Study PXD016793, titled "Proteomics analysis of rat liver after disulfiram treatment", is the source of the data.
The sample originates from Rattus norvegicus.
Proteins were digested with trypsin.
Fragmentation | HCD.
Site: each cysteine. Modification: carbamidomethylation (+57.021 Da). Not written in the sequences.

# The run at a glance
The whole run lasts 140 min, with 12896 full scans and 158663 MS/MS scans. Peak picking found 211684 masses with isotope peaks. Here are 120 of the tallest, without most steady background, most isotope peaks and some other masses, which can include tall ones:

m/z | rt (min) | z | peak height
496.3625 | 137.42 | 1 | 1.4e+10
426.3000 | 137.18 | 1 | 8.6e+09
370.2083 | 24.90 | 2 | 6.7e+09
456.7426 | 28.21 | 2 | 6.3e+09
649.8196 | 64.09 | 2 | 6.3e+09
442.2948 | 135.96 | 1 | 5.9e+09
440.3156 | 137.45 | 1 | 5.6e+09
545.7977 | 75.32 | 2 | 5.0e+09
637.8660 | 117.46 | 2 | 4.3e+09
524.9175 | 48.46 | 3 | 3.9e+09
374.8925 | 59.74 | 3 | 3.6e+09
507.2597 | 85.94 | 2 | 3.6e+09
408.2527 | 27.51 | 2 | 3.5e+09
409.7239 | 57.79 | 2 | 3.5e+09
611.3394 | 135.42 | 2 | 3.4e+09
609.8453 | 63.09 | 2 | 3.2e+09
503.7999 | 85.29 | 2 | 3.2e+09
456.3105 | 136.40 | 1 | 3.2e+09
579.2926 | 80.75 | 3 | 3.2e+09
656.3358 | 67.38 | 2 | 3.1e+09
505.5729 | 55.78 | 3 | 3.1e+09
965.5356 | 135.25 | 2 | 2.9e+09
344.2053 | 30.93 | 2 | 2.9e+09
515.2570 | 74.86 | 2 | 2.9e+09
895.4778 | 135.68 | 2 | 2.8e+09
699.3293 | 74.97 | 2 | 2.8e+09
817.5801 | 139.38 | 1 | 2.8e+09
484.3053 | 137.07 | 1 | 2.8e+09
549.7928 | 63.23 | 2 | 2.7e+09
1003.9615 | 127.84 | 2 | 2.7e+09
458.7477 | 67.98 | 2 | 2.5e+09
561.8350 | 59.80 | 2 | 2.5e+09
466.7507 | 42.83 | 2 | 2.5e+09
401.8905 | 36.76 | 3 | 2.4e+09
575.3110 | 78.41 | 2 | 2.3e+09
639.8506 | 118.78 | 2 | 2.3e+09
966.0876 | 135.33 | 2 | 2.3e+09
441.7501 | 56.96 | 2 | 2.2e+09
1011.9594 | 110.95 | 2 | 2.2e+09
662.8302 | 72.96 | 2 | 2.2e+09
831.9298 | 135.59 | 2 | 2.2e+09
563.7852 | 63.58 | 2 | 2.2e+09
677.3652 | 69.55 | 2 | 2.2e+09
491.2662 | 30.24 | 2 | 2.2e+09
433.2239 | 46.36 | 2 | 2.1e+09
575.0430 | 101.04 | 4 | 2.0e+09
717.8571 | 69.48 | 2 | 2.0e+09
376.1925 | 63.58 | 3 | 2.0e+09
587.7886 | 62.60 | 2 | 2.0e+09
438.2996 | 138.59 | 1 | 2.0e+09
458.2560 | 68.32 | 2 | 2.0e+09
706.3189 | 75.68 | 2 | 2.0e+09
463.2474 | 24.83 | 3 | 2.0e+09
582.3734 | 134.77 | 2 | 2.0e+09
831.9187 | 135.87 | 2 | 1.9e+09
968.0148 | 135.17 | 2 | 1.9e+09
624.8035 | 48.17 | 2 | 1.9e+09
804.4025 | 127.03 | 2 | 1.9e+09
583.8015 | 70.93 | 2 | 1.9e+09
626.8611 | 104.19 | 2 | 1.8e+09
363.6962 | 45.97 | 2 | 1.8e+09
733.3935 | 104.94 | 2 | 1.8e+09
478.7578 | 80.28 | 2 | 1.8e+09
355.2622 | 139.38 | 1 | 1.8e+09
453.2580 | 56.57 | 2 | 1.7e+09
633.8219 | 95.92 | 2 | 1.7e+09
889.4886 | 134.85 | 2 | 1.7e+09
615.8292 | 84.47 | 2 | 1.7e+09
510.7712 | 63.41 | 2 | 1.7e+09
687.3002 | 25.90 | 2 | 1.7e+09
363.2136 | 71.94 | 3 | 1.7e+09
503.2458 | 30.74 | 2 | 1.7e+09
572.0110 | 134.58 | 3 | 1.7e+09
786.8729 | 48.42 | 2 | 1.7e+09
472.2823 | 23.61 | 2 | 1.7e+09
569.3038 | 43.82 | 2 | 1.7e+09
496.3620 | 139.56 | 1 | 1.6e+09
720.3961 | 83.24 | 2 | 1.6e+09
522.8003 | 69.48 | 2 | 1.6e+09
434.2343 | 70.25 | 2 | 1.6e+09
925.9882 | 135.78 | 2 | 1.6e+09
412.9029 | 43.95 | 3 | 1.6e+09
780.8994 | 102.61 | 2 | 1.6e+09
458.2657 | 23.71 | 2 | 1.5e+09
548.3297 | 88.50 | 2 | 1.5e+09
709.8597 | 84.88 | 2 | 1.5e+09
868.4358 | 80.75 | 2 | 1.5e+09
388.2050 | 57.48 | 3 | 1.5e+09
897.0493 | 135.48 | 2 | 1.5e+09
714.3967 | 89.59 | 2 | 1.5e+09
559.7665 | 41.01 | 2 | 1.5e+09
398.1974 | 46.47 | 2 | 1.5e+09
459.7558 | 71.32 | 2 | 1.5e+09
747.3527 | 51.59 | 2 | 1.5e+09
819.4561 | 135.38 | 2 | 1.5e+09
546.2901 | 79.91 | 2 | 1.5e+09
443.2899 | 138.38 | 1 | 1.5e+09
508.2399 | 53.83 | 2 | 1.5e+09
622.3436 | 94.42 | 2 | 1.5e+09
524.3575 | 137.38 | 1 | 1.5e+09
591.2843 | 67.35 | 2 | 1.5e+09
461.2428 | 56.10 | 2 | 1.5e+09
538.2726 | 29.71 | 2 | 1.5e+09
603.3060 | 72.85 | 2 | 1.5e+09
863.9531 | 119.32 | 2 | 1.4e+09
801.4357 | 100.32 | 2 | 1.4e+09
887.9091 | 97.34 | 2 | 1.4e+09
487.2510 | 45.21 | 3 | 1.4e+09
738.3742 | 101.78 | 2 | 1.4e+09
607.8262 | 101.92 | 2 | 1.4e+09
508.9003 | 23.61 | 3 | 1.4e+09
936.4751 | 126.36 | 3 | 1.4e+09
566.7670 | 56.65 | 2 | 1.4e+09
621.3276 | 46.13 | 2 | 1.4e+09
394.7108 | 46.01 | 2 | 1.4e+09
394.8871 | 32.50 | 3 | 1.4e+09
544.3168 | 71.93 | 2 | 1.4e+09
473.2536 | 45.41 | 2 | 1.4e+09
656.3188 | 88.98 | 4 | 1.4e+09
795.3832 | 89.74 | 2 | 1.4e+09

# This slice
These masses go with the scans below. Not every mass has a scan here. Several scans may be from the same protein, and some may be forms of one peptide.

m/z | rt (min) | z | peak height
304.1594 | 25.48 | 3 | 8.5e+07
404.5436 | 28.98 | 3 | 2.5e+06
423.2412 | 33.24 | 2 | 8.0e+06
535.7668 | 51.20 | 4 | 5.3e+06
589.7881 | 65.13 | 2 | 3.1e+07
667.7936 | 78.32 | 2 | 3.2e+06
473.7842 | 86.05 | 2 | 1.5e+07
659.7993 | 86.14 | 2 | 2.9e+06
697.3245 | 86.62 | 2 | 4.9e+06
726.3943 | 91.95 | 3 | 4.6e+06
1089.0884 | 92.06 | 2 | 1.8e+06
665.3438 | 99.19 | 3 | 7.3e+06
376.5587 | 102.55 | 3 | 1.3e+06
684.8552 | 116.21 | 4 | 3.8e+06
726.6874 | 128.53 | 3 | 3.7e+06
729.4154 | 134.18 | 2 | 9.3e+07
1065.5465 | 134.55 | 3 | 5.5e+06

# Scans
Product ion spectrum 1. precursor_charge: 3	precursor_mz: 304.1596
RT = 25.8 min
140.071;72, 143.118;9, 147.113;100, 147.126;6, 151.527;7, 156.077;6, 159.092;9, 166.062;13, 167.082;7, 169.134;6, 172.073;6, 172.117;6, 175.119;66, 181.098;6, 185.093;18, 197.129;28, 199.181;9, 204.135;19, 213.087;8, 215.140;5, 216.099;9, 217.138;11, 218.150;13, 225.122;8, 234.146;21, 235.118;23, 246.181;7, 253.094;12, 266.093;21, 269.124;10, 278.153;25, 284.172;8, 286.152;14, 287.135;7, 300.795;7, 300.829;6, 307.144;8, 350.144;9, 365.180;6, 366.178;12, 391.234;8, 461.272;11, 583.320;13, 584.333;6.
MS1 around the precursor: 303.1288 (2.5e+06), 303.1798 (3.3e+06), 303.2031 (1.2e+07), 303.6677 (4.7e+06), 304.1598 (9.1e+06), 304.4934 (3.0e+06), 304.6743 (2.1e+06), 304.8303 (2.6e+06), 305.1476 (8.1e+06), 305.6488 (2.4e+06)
Leading candidate: QSSFSQVK
ID confidence: 0.50
Other possibilities: none of these [0.50]
Protein: Seminal vesicle secretory protein 2 (Svs2, P22006), if the peptide is right
Peaks accounted for:
  147.113 y1
  216.099 b2
  246.181 y2
  461.272 y4

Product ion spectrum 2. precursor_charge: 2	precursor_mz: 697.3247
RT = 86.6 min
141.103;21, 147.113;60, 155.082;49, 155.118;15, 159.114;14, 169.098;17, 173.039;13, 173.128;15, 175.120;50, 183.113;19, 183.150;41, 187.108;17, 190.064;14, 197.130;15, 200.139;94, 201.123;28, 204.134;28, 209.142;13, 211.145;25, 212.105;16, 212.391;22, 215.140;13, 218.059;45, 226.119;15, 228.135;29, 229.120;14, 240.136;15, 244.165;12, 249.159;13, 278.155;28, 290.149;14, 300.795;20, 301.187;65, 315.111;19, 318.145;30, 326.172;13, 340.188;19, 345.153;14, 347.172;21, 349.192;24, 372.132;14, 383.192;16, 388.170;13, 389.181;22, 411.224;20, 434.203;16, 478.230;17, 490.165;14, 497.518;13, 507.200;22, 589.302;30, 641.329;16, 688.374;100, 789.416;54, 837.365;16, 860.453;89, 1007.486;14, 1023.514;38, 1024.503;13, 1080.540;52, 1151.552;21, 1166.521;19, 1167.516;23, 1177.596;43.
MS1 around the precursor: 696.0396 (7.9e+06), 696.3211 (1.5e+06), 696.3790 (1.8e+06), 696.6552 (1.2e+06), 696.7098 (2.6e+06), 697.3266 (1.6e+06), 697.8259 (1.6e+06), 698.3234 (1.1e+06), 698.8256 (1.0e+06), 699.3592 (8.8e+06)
Leading candidate: NICFNIDSEPGK
ID confidence: 0.90
Protein: Inter-alpha-trypsin inhibitor heavy chain 2 (Itih2, A0A8I5ZVC4)
Peaks accounted for:
  147.113 y1
  187.108 y2-NH3
  200.139 a2
  204.134 y2
  228.135 b2
  301.187 y3
  388.170 b3
  1166.521 y10
  1167.516 y10 13C

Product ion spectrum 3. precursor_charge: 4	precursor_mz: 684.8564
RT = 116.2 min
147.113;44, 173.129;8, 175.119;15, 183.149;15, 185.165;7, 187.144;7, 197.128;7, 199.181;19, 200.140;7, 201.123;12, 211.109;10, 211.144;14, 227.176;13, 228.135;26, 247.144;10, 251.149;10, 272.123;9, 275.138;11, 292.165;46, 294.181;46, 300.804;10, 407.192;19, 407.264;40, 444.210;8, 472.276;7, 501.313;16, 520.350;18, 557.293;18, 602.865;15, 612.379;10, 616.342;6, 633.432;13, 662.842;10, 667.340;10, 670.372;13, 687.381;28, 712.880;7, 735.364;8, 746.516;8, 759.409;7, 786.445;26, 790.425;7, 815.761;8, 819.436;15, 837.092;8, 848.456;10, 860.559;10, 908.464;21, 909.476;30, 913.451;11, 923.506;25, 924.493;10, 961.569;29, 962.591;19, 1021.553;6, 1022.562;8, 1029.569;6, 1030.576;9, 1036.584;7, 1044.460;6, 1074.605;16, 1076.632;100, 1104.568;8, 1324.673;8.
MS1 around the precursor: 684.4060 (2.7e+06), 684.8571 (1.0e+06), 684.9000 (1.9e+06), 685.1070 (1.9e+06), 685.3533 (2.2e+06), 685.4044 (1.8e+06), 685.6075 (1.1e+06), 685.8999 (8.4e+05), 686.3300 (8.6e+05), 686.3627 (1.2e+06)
Leading candidate: VQAERPDTM[+15.9949]LGVVCGALHVADVNLR
ID confidence: 0.90
Protein: Acetyl-CoA carboxylase 1 (Acaca, P11497)
Peaks accounted for:
  175.119 y1
  200.140 a2
  211.109 b2-NH3
  228.135 b2
  501.313 y4
  616.342 y5
  662.842 y12^2
  687.381 y6
  786.445 y7
  790.425 y15^2
  837.092 y23^3
  923.506 y8
  1036.584 y9
  1324.673 y12
Likely interfering peptide: YKDTNLLILFK, 2+, precursor 684.40. Ions: y1 147.113, b2 292.165, y2 294.181, b3 407.192, y3 407.264, y4 520.350, y5 633.432, b6 735.364, y6 746.516, y7 860.559, y9 1076.632

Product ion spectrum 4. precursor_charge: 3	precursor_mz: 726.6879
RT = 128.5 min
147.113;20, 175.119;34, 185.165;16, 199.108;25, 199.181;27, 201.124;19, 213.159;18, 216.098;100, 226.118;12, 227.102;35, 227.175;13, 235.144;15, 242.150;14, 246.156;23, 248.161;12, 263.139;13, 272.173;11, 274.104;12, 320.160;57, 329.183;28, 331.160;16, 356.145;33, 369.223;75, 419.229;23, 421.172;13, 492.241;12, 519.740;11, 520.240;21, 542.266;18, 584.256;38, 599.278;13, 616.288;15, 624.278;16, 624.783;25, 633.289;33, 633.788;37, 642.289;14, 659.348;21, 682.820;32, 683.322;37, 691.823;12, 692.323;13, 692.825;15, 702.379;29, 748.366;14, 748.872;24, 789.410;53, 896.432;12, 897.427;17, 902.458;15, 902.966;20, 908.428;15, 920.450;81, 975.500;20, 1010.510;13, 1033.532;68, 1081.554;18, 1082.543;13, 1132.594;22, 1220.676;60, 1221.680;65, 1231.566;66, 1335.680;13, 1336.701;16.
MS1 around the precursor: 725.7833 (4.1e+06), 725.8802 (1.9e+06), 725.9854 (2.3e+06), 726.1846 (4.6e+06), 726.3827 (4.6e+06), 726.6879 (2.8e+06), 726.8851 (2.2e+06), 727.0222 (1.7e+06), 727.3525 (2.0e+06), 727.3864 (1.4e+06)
Leading candidate: TNIVFGTDVPCWFVHNSGK
ID confidence: 0.90
Protein: Inter-alpha-trypsin inhibitor heavy chain 2 (Itih2, A0A8I5ZVC4)
Peaks accounted for:
  147.113 y1
  216.098 b2
  329.183 b3
  542.266 y5
  616.288 y10^2
  1231.566 y10
Likely interfering peptide: GVYVLMSGLDLER, 2+, precursor 726.38. Ions: y1 175.119, b3 320.160, b4 419.229, y6 702.379, y7 789.410, y8 920.450, y9 1033.532

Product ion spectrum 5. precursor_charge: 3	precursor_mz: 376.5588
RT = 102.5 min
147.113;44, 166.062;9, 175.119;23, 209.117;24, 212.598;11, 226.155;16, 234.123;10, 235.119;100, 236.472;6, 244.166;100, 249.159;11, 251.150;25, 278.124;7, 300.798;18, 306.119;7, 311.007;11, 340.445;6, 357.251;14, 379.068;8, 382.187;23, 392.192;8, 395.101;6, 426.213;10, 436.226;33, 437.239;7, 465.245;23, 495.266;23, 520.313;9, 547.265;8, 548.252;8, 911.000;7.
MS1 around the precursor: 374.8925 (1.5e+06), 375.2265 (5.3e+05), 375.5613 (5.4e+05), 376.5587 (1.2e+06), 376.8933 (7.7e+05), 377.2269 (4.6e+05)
Leading candidate: PHFIIYLPK
ID confidence: 0.99
Protein: Inter-alpha-trypsin inhibitor heavy chain 2 (Itih2, A0A8I5ZVC4)
Peaks accounted for:
  147.113 y1
  226.155 y2-H2O
  235.119 b2
  244.166 y2
  357.251 y3
  382.187 b3
  495.266 b4
  520.313 y4

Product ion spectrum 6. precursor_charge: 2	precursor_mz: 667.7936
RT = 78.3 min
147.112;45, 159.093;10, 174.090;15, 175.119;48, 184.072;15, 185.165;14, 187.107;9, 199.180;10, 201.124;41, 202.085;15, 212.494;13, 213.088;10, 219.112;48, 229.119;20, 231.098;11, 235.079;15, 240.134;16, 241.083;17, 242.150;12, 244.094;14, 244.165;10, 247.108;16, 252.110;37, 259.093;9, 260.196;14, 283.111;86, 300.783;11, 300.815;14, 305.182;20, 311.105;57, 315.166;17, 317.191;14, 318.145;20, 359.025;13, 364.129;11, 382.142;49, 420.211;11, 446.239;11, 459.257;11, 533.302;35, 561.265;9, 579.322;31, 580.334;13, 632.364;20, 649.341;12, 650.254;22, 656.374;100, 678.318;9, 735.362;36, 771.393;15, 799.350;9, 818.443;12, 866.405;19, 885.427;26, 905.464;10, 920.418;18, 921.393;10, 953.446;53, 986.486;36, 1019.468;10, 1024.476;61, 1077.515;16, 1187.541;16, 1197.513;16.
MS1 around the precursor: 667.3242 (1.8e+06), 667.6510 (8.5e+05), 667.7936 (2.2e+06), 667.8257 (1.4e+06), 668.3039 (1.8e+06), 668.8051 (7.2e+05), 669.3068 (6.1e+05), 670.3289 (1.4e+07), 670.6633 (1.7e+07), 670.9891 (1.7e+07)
Leading candidate: M[+15.9949]YASMSDCLIK
ID confidence: 0.99
Protein: Mitochondrial glutamate carrier 1 (Slc25a22, A0A0G2K5L2)
Peaks accounted for:
  147.112 y1
  247.108 b2-CH4SO
  260.196 y2
  283.111 a2
  311.105 b2
  318.145 b3-CH4SO
  364.129 b3-H2O
  382.142 b3
  735.362 y6
  866.405 y7
  953.446 y8
  1024.476 y9
  1187.541 y10
Likely interfering peptide: LSM[+15.9949]TNDPLEAAR, 2+, precursor 667.32. Ions: y1 175.119, b2 201.124, y3 317.191, y6 656.374, y7 771.393, y9 986.486

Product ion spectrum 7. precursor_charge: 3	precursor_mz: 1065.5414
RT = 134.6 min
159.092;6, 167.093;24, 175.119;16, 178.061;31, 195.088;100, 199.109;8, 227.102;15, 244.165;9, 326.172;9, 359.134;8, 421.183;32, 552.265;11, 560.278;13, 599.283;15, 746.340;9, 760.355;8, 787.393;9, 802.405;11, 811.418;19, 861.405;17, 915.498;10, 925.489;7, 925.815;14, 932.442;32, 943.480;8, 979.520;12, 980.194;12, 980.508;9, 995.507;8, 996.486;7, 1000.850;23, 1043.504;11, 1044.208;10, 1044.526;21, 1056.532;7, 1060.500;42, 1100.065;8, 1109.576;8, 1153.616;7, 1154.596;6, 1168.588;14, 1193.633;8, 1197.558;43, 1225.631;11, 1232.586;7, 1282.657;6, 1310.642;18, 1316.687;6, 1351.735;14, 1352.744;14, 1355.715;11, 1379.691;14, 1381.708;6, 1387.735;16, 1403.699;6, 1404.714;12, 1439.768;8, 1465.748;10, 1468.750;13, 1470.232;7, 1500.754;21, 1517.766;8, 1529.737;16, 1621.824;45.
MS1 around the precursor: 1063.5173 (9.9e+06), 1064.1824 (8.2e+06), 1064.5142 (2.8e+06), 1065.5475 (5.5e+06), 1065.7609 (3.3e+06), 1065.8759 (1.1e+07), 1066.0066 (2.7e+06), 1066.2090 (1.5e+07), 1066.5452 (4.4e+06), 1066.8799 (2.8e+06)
Leading candidate: GHPEPLDLHLGM[+15.9949]FLPTLLHQATAEQQER
ID confidence: 0.99
Protein: Isoform 2 of Peroxisomal acyl-coenzyme A oxidase 1 (Acox1, P07872-2) (or a close relative)
Peaks accounted for:
  167.093 a2
  175.119 y1
  195.088 b2
  199.109 internal-PT
  227.102 internal-PE
  326.172 internal-PLD
  421.183 b4
  552.265 internal-PEPLD
  560.278 y4
  599.283 y10^2
  746.340 b7
  760.355 y6
  787.393 b14^2
  802.405 y14-H2O^2
  811.418 y14^2
  861.405 y7
  932.442 y8
  996.486 b9
  1000.850 y26^3
  1044.208 p-CH4SO^3
  1060.500 y9
  1100.065 y19^2
  1109.576 b10
  1168.588 y20^2
  1197.558 y10
  1282.657 y22^2
  1310.642 y11
  1500.754 y26^2
  1621.824 y14

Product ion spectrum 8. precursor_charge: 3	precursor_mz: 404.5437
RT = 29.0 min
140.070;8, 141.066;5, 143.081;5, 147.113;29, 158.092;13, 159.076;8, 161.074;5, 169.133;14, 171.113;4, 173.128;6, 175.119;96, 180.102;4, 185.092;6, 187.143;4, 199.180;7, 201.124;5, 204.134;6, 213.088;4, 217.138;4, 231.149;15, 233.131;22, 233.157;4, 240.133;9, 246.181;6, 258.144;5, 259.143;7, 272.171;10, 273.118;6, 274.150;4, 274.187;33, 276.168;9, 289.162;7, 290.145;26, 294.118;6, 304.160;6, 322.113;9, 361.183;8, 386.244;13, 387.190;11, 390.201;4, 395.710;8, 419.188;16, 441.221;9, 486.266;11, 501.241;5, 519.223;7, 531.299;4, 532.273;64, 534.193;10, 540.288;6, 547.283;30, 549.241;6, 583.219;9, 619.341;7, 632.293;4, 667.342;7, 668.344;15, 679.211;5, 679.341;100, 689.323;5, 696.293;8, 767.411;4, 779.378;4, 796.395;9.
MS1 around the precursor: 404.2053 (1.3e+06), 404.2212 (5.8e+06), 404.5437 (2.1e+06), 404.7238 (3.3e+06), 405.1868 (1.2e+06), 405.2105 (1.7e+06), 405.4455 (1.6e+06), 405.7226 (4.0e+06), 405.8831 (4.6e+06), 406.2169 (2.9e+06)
Leading candidate: ASSGLQQVHER
ID confidence: 0.95
Protein: Transmembrane protein 234 (Tmem234, M0R8F2)
Peaks accounted for:
  141.066 b2-H2O
  158.092 y1-NH3
  159.076 b2
  175.119 y1
  240.133 internal-SGL-H2O
  258.144 internal-SGL
  304.160 y2
  441.221 y3
  540.288 y4
  668.344 y5
  779.378 y6-NH3

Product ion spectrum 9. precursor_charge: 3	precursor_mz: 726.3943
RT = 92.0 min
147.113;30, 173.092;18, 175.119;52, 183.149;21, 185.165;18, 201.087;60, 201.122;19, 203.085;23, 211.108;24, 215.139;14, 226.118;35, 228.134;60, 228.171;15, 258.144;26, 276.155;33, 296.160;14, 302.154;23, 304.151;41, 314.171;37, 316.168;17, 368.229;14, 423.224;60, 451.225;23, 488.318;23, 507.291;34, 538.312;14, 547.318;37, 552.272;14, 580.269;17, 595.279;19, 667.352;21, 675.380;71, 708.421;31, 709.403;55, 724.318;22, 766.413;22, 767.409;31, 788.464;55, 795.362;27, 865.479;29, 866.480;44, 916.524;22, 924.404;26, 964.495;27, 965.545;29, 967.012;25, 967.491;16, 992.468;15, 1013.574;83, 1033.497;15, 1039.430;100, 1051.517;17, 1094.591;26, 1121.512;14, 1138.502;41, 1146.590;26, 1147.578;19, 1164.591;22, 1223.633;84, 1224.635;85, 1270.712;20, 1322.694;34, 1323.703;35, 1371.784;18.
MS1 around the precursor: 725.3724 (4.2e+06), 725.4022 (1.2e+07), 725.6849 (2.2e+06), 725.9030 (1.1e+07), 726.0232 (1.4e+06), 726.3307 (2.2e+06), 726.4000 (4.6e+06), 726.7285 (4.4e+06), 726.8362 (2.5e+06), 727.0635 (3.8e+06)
Leading candidate: VQQAELHTGSLPQIQSTALR
ID confidence: 0.99
Protein: Acetyl-CoA carboxylase 1 (Acaca, P11497)
Peaks accounted for:
  175.119 y1
  211.108 b2-NH3
  228.134 b2
  258.144 internal-GSL
  296.160 internal-AEL-H2O
  314.171 internal-AEL
  507.291 y9^2
  547.318 y5
  675.380 y6
  788.464 y7
  916.524 y8
  967.012 y18-NH3^2
  1013.574 y9
  1051.517 b10
  1146.590 b11-H2O
  1147.578 b11-NH3
  1164.591 b11
  1270.712 y12

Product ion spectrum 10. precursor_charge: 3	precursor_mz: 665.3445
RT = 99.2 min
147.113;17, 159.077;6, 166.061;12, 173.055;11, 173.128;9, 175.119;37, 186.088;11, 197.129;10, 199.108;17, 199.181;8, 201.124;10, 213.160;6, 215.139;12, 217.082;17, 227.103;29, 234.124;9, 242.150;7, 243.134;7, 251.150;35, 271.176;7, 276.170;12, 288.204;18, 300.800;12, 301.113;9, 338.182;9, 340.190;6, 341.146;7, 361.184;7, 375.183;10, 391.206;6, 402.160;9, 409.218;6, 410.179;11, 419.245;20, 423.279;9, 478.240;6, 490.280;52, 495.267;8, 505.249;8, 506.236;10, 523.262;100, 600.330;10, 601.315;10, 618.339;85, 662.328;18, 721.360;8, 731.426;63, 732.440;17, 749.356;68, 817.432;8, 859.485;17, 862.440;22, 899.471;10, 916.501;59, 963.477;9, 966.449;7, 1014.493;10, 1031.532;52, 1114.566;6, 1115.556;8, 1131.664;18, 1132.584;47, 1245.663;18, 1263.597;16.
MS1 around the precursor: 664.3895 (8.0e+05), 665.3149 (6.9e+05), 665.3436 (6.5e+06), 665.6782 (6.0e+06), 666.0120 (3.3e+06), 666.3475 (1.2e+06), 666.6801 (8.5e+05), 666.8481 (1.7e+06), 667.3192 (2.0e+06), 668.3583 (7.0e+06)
Leading candidate: IHSANPELTDGQIQAMLR
ID confidence: 0.99
Protein: Acetyl-CoA carboxylase 1 (Acaca, P11497)
Peaks accounted for:
  159.077 internal-SA
  173.055 internal-DG
  175.119 y1
  186.088 internal-AN
  197.129 internal-LT-H2O
  199.108 internal-PE-CO
  215.139 internal-LT
  217.082 internal-TD
  227.103 internal-PE
  242.150 internal-QI
  243.134 internal-EL
  251.150 b2
  271.176 y2-NH3
  288.204 y2
  301.113 internal-DGQ
  338.182 b3
  340.190 internal-PEL
  341.146 internal-NPE
  375.183 b7^2
  391.206 b4-H2O
  402.160 internal-TDGQ
  409.218 b4
  410.179 internal-HSAN
  419.245 y3
  490.280 y4
  495.267 a5
  505.249 b5-H2O
  506.236 b5-NH3
  523.262 b5
  601.315 y5-NH3
  618.339 y5
  721.360 a7
  731.426 y6
  749.356 b7
  859.485 y7
  862.440 b8
  899.471 y8-NH3
  916.501 y8
  963.477 b9
  1014.493 y9-NH3
  1031.532 y9
  1114.566 y10-H2O
  1115.556 y10-NH3
  1132.584 y10
  1245.663 y11
  1263.597 b12

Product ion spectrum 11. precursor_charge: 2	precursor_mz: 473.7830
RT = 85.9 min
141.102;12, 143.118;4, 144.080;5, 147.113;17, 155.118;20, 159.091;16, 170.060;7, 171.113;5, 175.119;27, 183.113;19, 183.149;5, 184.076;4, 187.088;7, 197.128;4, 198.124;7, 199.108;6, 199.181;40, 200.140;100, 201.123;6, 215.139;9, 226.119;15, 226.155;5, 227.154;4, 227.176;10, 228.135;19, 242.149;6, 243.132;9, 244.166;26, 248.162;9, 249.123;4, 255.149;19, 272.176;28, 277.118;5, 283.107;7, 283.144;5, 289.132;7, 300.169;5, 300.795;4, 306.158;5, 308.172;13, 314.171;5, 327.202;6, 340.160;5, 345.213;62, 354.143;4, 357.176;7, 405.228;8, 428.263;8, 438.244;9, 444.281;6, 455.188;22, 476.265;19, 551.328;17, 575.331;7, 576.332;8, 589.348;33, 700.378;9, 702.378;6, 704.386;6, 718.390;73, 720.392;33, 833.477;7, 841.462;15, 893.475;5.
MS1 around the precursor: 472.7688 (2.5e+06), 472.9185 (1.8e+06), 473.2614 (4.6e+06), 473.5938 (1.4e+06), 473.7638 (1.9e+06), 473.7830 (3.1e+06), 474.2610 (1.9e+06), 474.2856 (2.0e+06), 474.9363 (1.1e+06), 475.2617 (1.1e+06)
Leading candidate: IIEFVPTK
ID confidence: 0.95
Protein: Acetyl-CoA carboxylase 1 (Acaca, P11497)
Peaks accounted for:
  147.113 y1
  199.181 a2
  227.176 b2
  248.162 y2
  327.202 y3-H2O
  345.213 y3
  444.281 y4
  702.378 y6-H2O
  720.392 y6
  833.477 y7

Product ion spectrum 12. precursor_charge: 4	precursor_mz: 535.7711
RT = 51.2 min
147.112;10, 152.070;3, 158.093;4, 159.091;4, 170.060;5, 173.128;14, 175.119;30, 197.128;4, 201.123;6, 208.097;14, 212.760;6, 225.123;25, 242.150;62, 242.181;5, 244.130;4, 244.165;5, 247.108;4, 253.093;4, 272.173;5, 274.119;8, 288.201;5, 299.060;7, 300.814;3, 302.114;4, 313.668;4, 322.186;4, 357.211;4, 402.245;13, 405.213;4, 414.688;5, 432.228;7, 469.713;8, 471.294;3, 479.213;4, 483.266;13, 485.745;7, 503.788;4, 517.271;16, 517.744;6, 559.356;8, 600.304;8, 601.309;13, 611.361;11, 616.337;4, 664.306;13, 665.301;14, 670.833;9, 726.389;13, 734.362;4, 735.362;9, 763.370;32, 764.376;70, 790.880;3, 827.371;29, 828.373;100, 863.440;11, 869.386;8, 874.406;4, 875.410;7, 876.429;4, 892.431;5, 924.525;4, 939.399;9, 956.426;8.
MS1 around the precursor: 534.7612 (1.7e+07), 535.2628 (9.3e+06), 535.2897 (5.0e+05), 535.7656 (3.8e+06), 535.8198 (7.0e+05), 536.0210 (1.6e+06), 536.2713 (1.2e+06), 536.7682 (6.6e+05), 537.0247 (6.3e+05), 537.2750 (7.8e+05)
Leading candidate: LKDWQEGGYTVHDKPNPR
ID confidence: 0.99
Protein: Long-chain-fatty-acid--CoA ligase 4 (Acsl4, O35547)
Peaks accounted for:
  158.093 y1-NH3
  159.091 imm W
  175.119 y1
  272.173 y2
  357.211 b3
  432.228 y7^2
  483.266 y4
  611.361 y5
  670.833 y12^2
  726.389 y6
  735.362 y13^2
  790.880 y14-NH3^2
  863.440 y7
  892.431 y15^2

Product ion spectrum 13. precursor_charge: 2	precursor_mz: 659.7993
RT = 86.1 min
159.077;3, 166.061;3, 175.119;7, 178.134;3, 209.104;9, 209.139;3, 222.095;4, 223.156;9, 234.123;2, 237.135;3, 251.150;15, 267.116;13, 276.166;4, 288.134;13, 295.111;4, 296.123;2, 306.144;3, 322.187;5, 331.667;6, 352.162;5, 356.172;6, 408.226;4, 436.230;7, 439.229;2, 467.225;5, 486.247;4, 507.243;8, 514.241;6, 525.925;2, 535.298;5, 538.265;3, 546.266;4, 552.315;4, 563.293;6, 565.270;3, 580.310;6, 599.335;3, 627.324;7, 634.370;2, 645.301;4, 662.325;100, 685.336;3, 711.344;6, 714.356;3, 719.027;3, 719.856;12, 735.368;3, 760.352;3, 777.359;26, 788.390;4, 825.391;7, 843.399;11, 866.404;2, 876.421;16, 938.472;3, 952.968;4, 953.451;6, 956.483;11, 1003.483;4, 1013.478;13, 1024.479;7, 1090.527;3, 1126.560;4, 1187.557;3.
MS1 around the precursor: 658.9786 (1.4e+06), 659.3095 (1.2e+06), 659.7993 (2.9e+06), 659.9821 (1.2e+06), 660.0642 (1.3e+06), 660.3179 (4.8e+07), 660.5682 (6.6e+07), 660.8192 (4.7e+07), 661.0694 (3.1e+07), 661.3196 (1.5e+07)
Against scan 6, this peptide measures about 15.99 Da lighter. The peaks in common include that scan's y6, y7, y8, y9 and y10. Moved by the same mass: that scan's b2 to 295.111.
Leading candidate: MYASMSDCLIK
ID confidence: 0.90
Protein: Mitochondrial glutamate carrier 1 (Slc25a22, A0A0G2K5L2)
Peaks accounted for:
  267.116 a2
  295.111 b2
  735.368 y6
  866.404 y7
  953.451 y8
  1024.479 y9
  1187.557 y10

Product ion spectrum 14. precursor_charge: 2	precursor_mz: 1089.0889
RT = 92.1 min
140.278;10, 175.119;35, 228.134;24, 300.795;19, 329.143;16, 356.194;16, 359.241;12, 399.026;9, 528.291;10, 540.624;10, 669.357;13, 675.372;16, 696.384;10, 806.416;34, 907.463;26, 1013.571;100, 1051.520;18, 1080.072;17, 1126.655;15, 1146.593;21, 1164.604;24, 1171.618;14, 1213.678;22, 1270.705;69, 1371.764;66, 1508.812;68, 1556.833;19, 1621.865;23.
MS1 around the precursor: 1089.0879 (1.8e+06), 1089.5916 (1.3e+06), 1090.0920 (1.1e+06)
The same neutral mass as scan 9, in a different charge state and at about the same time. Recurring here: scan 9's b2, b10, b11, y1, y6, y9 and y12.
Leading candidate: VQQAELHTGSLPQIQSTALR
ID confidence: 0.99
Protein: Acetyl-CoA carboxylase 1 (Acaca, P11497)
Peaks accounted for:
  175.119 y1
  228.134 b2
  329.143 internal-QAE
  356.194 b3
  359.241 y3
  669.357 b6
  675.372 y6
  806.416 b7
  907.463 b8
  1013.571 y9
  1051.520 b10
  1080.072 p-H2O^2
  1126.655 y10
  1146.593 b11-H2O
  1164.604 b11
  1213.678 y11
  1270.705 y12
  1371.764 y13
  1508.812 y14

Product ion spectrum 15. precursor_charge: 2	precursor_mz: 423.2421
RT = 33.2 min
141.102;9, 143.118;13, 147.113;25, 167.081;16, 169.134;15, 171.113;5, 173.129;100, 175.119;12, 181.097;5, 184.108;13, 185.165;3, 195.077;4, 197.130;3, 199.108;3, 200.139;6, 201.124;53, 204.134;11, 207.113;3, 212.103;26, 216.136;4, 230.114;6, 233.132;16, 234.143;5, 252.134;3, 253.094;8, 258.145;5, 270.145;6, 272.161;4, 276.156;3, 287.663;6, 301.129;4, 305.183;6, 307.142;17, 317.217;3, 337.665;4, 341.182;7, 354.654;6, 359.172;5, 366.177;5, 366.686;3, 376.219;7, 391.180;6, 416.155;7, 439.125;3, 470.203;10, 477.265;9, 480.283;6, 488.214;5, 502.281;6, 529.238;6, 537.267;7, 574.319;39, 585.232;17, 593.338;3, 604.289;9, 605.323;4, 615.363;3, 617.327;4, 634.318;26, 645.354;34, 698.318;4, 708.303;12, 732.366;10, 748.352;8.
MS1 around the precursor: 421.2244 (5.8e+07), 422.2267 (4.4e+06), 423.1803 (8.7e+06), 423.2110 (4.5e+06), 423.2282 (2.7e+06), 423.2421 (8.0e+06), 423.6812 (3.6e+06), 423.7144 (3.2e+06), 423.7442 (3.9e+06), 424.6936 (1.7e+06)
Leading candidate: SLAPTAASK
ID confidence: 0.99
Protein: Inter-alpha-trypsin inhibitor heavy chain 2 (Itih2, A0A8I5ZVC4)
Peaks accounted for:
  147.113 y1
  171.113 internal-PT-CO
  173.129 a2
  181.097 internal-PT-H2O
  199.108 internal-PT
  201.124 b2
  212.103 internal-AAS-H2O
  216.136 y2-H2O
  230.114 internal-AAS
  234.143 y2
  252.134 internal-APT-H2O
  270.145 internal-APT
  272.161 b3
  287.663 y6^2
  305.183 y3
  341.182 internal-APTA
  376.219 y4
  477.265 y5
  574.319 y6
  645.354 y7

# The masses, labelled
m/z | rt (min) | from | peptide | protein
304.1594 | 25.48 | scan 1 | QSSFSQVK (uncertain) | Svs2, if the peptide is right
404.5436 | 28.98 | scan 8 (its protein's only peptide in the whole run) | ASSGLQQVHER | Tmem234 (rests on one peptide)
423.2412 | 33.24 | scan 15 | SLAPTAASK | Itih2
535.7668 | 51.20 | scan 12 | LKDWQEGGYTVHDKPNPR | Acsl4
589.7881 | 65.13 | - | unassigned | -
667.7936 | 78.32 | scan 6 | M[+15.9949]YASMSDCLIK | Slc25a22
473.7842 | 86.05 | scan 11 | IIEFVPTK | Acaca
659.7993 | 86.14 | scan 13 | MYASMSDCLIK | Slc25a22
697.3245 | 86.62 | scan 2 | NICFNIDSEPGK | Itih2
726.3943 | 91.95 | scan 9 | VQQAELHTGSLPQIQSTALR | Acaca
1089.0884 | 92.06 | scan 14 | VQQAELHTGSLPQIQSTALR | Acaca
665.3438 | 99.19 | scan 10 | IHSANPELTDGQIQAMLR | Acaca
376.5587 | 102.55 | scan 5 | PHFIIYLPK | Itih2
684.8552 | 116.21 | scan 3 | VQAERPDTM[+15.9949]LGVVCGALHVADVNLR | Acaca
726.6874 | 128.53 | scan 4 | TNIVFGTDVPCWFVHNSGK | Itih2
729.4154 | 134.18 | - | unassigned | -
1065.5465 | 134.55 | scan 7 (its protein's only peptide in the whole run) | GHPEPLDLHLGM[+15.9949]FLPTLLHQATAEQQER | Acox1 (or a close relative) (rests on one peptide)

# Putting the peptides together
- Scans 2, 4, 5 and 15: 4 peptides of Inter-alpha-trypsin inhibitor heavy chain 2 (Itih2, A0A8I5ZVC4). These scans cover residues 601-609, 707-715, 719-730 and 910-928 of its 950 residues.
- Scans 3, 9, 10, 11 and 14: 4 peptides of Acetyl-CoA carboxylase 1 (Acaca, P11497). These scans cover residues 620-644, 825-844, 1921-1928 and 2231-2248 of its 2345 residues.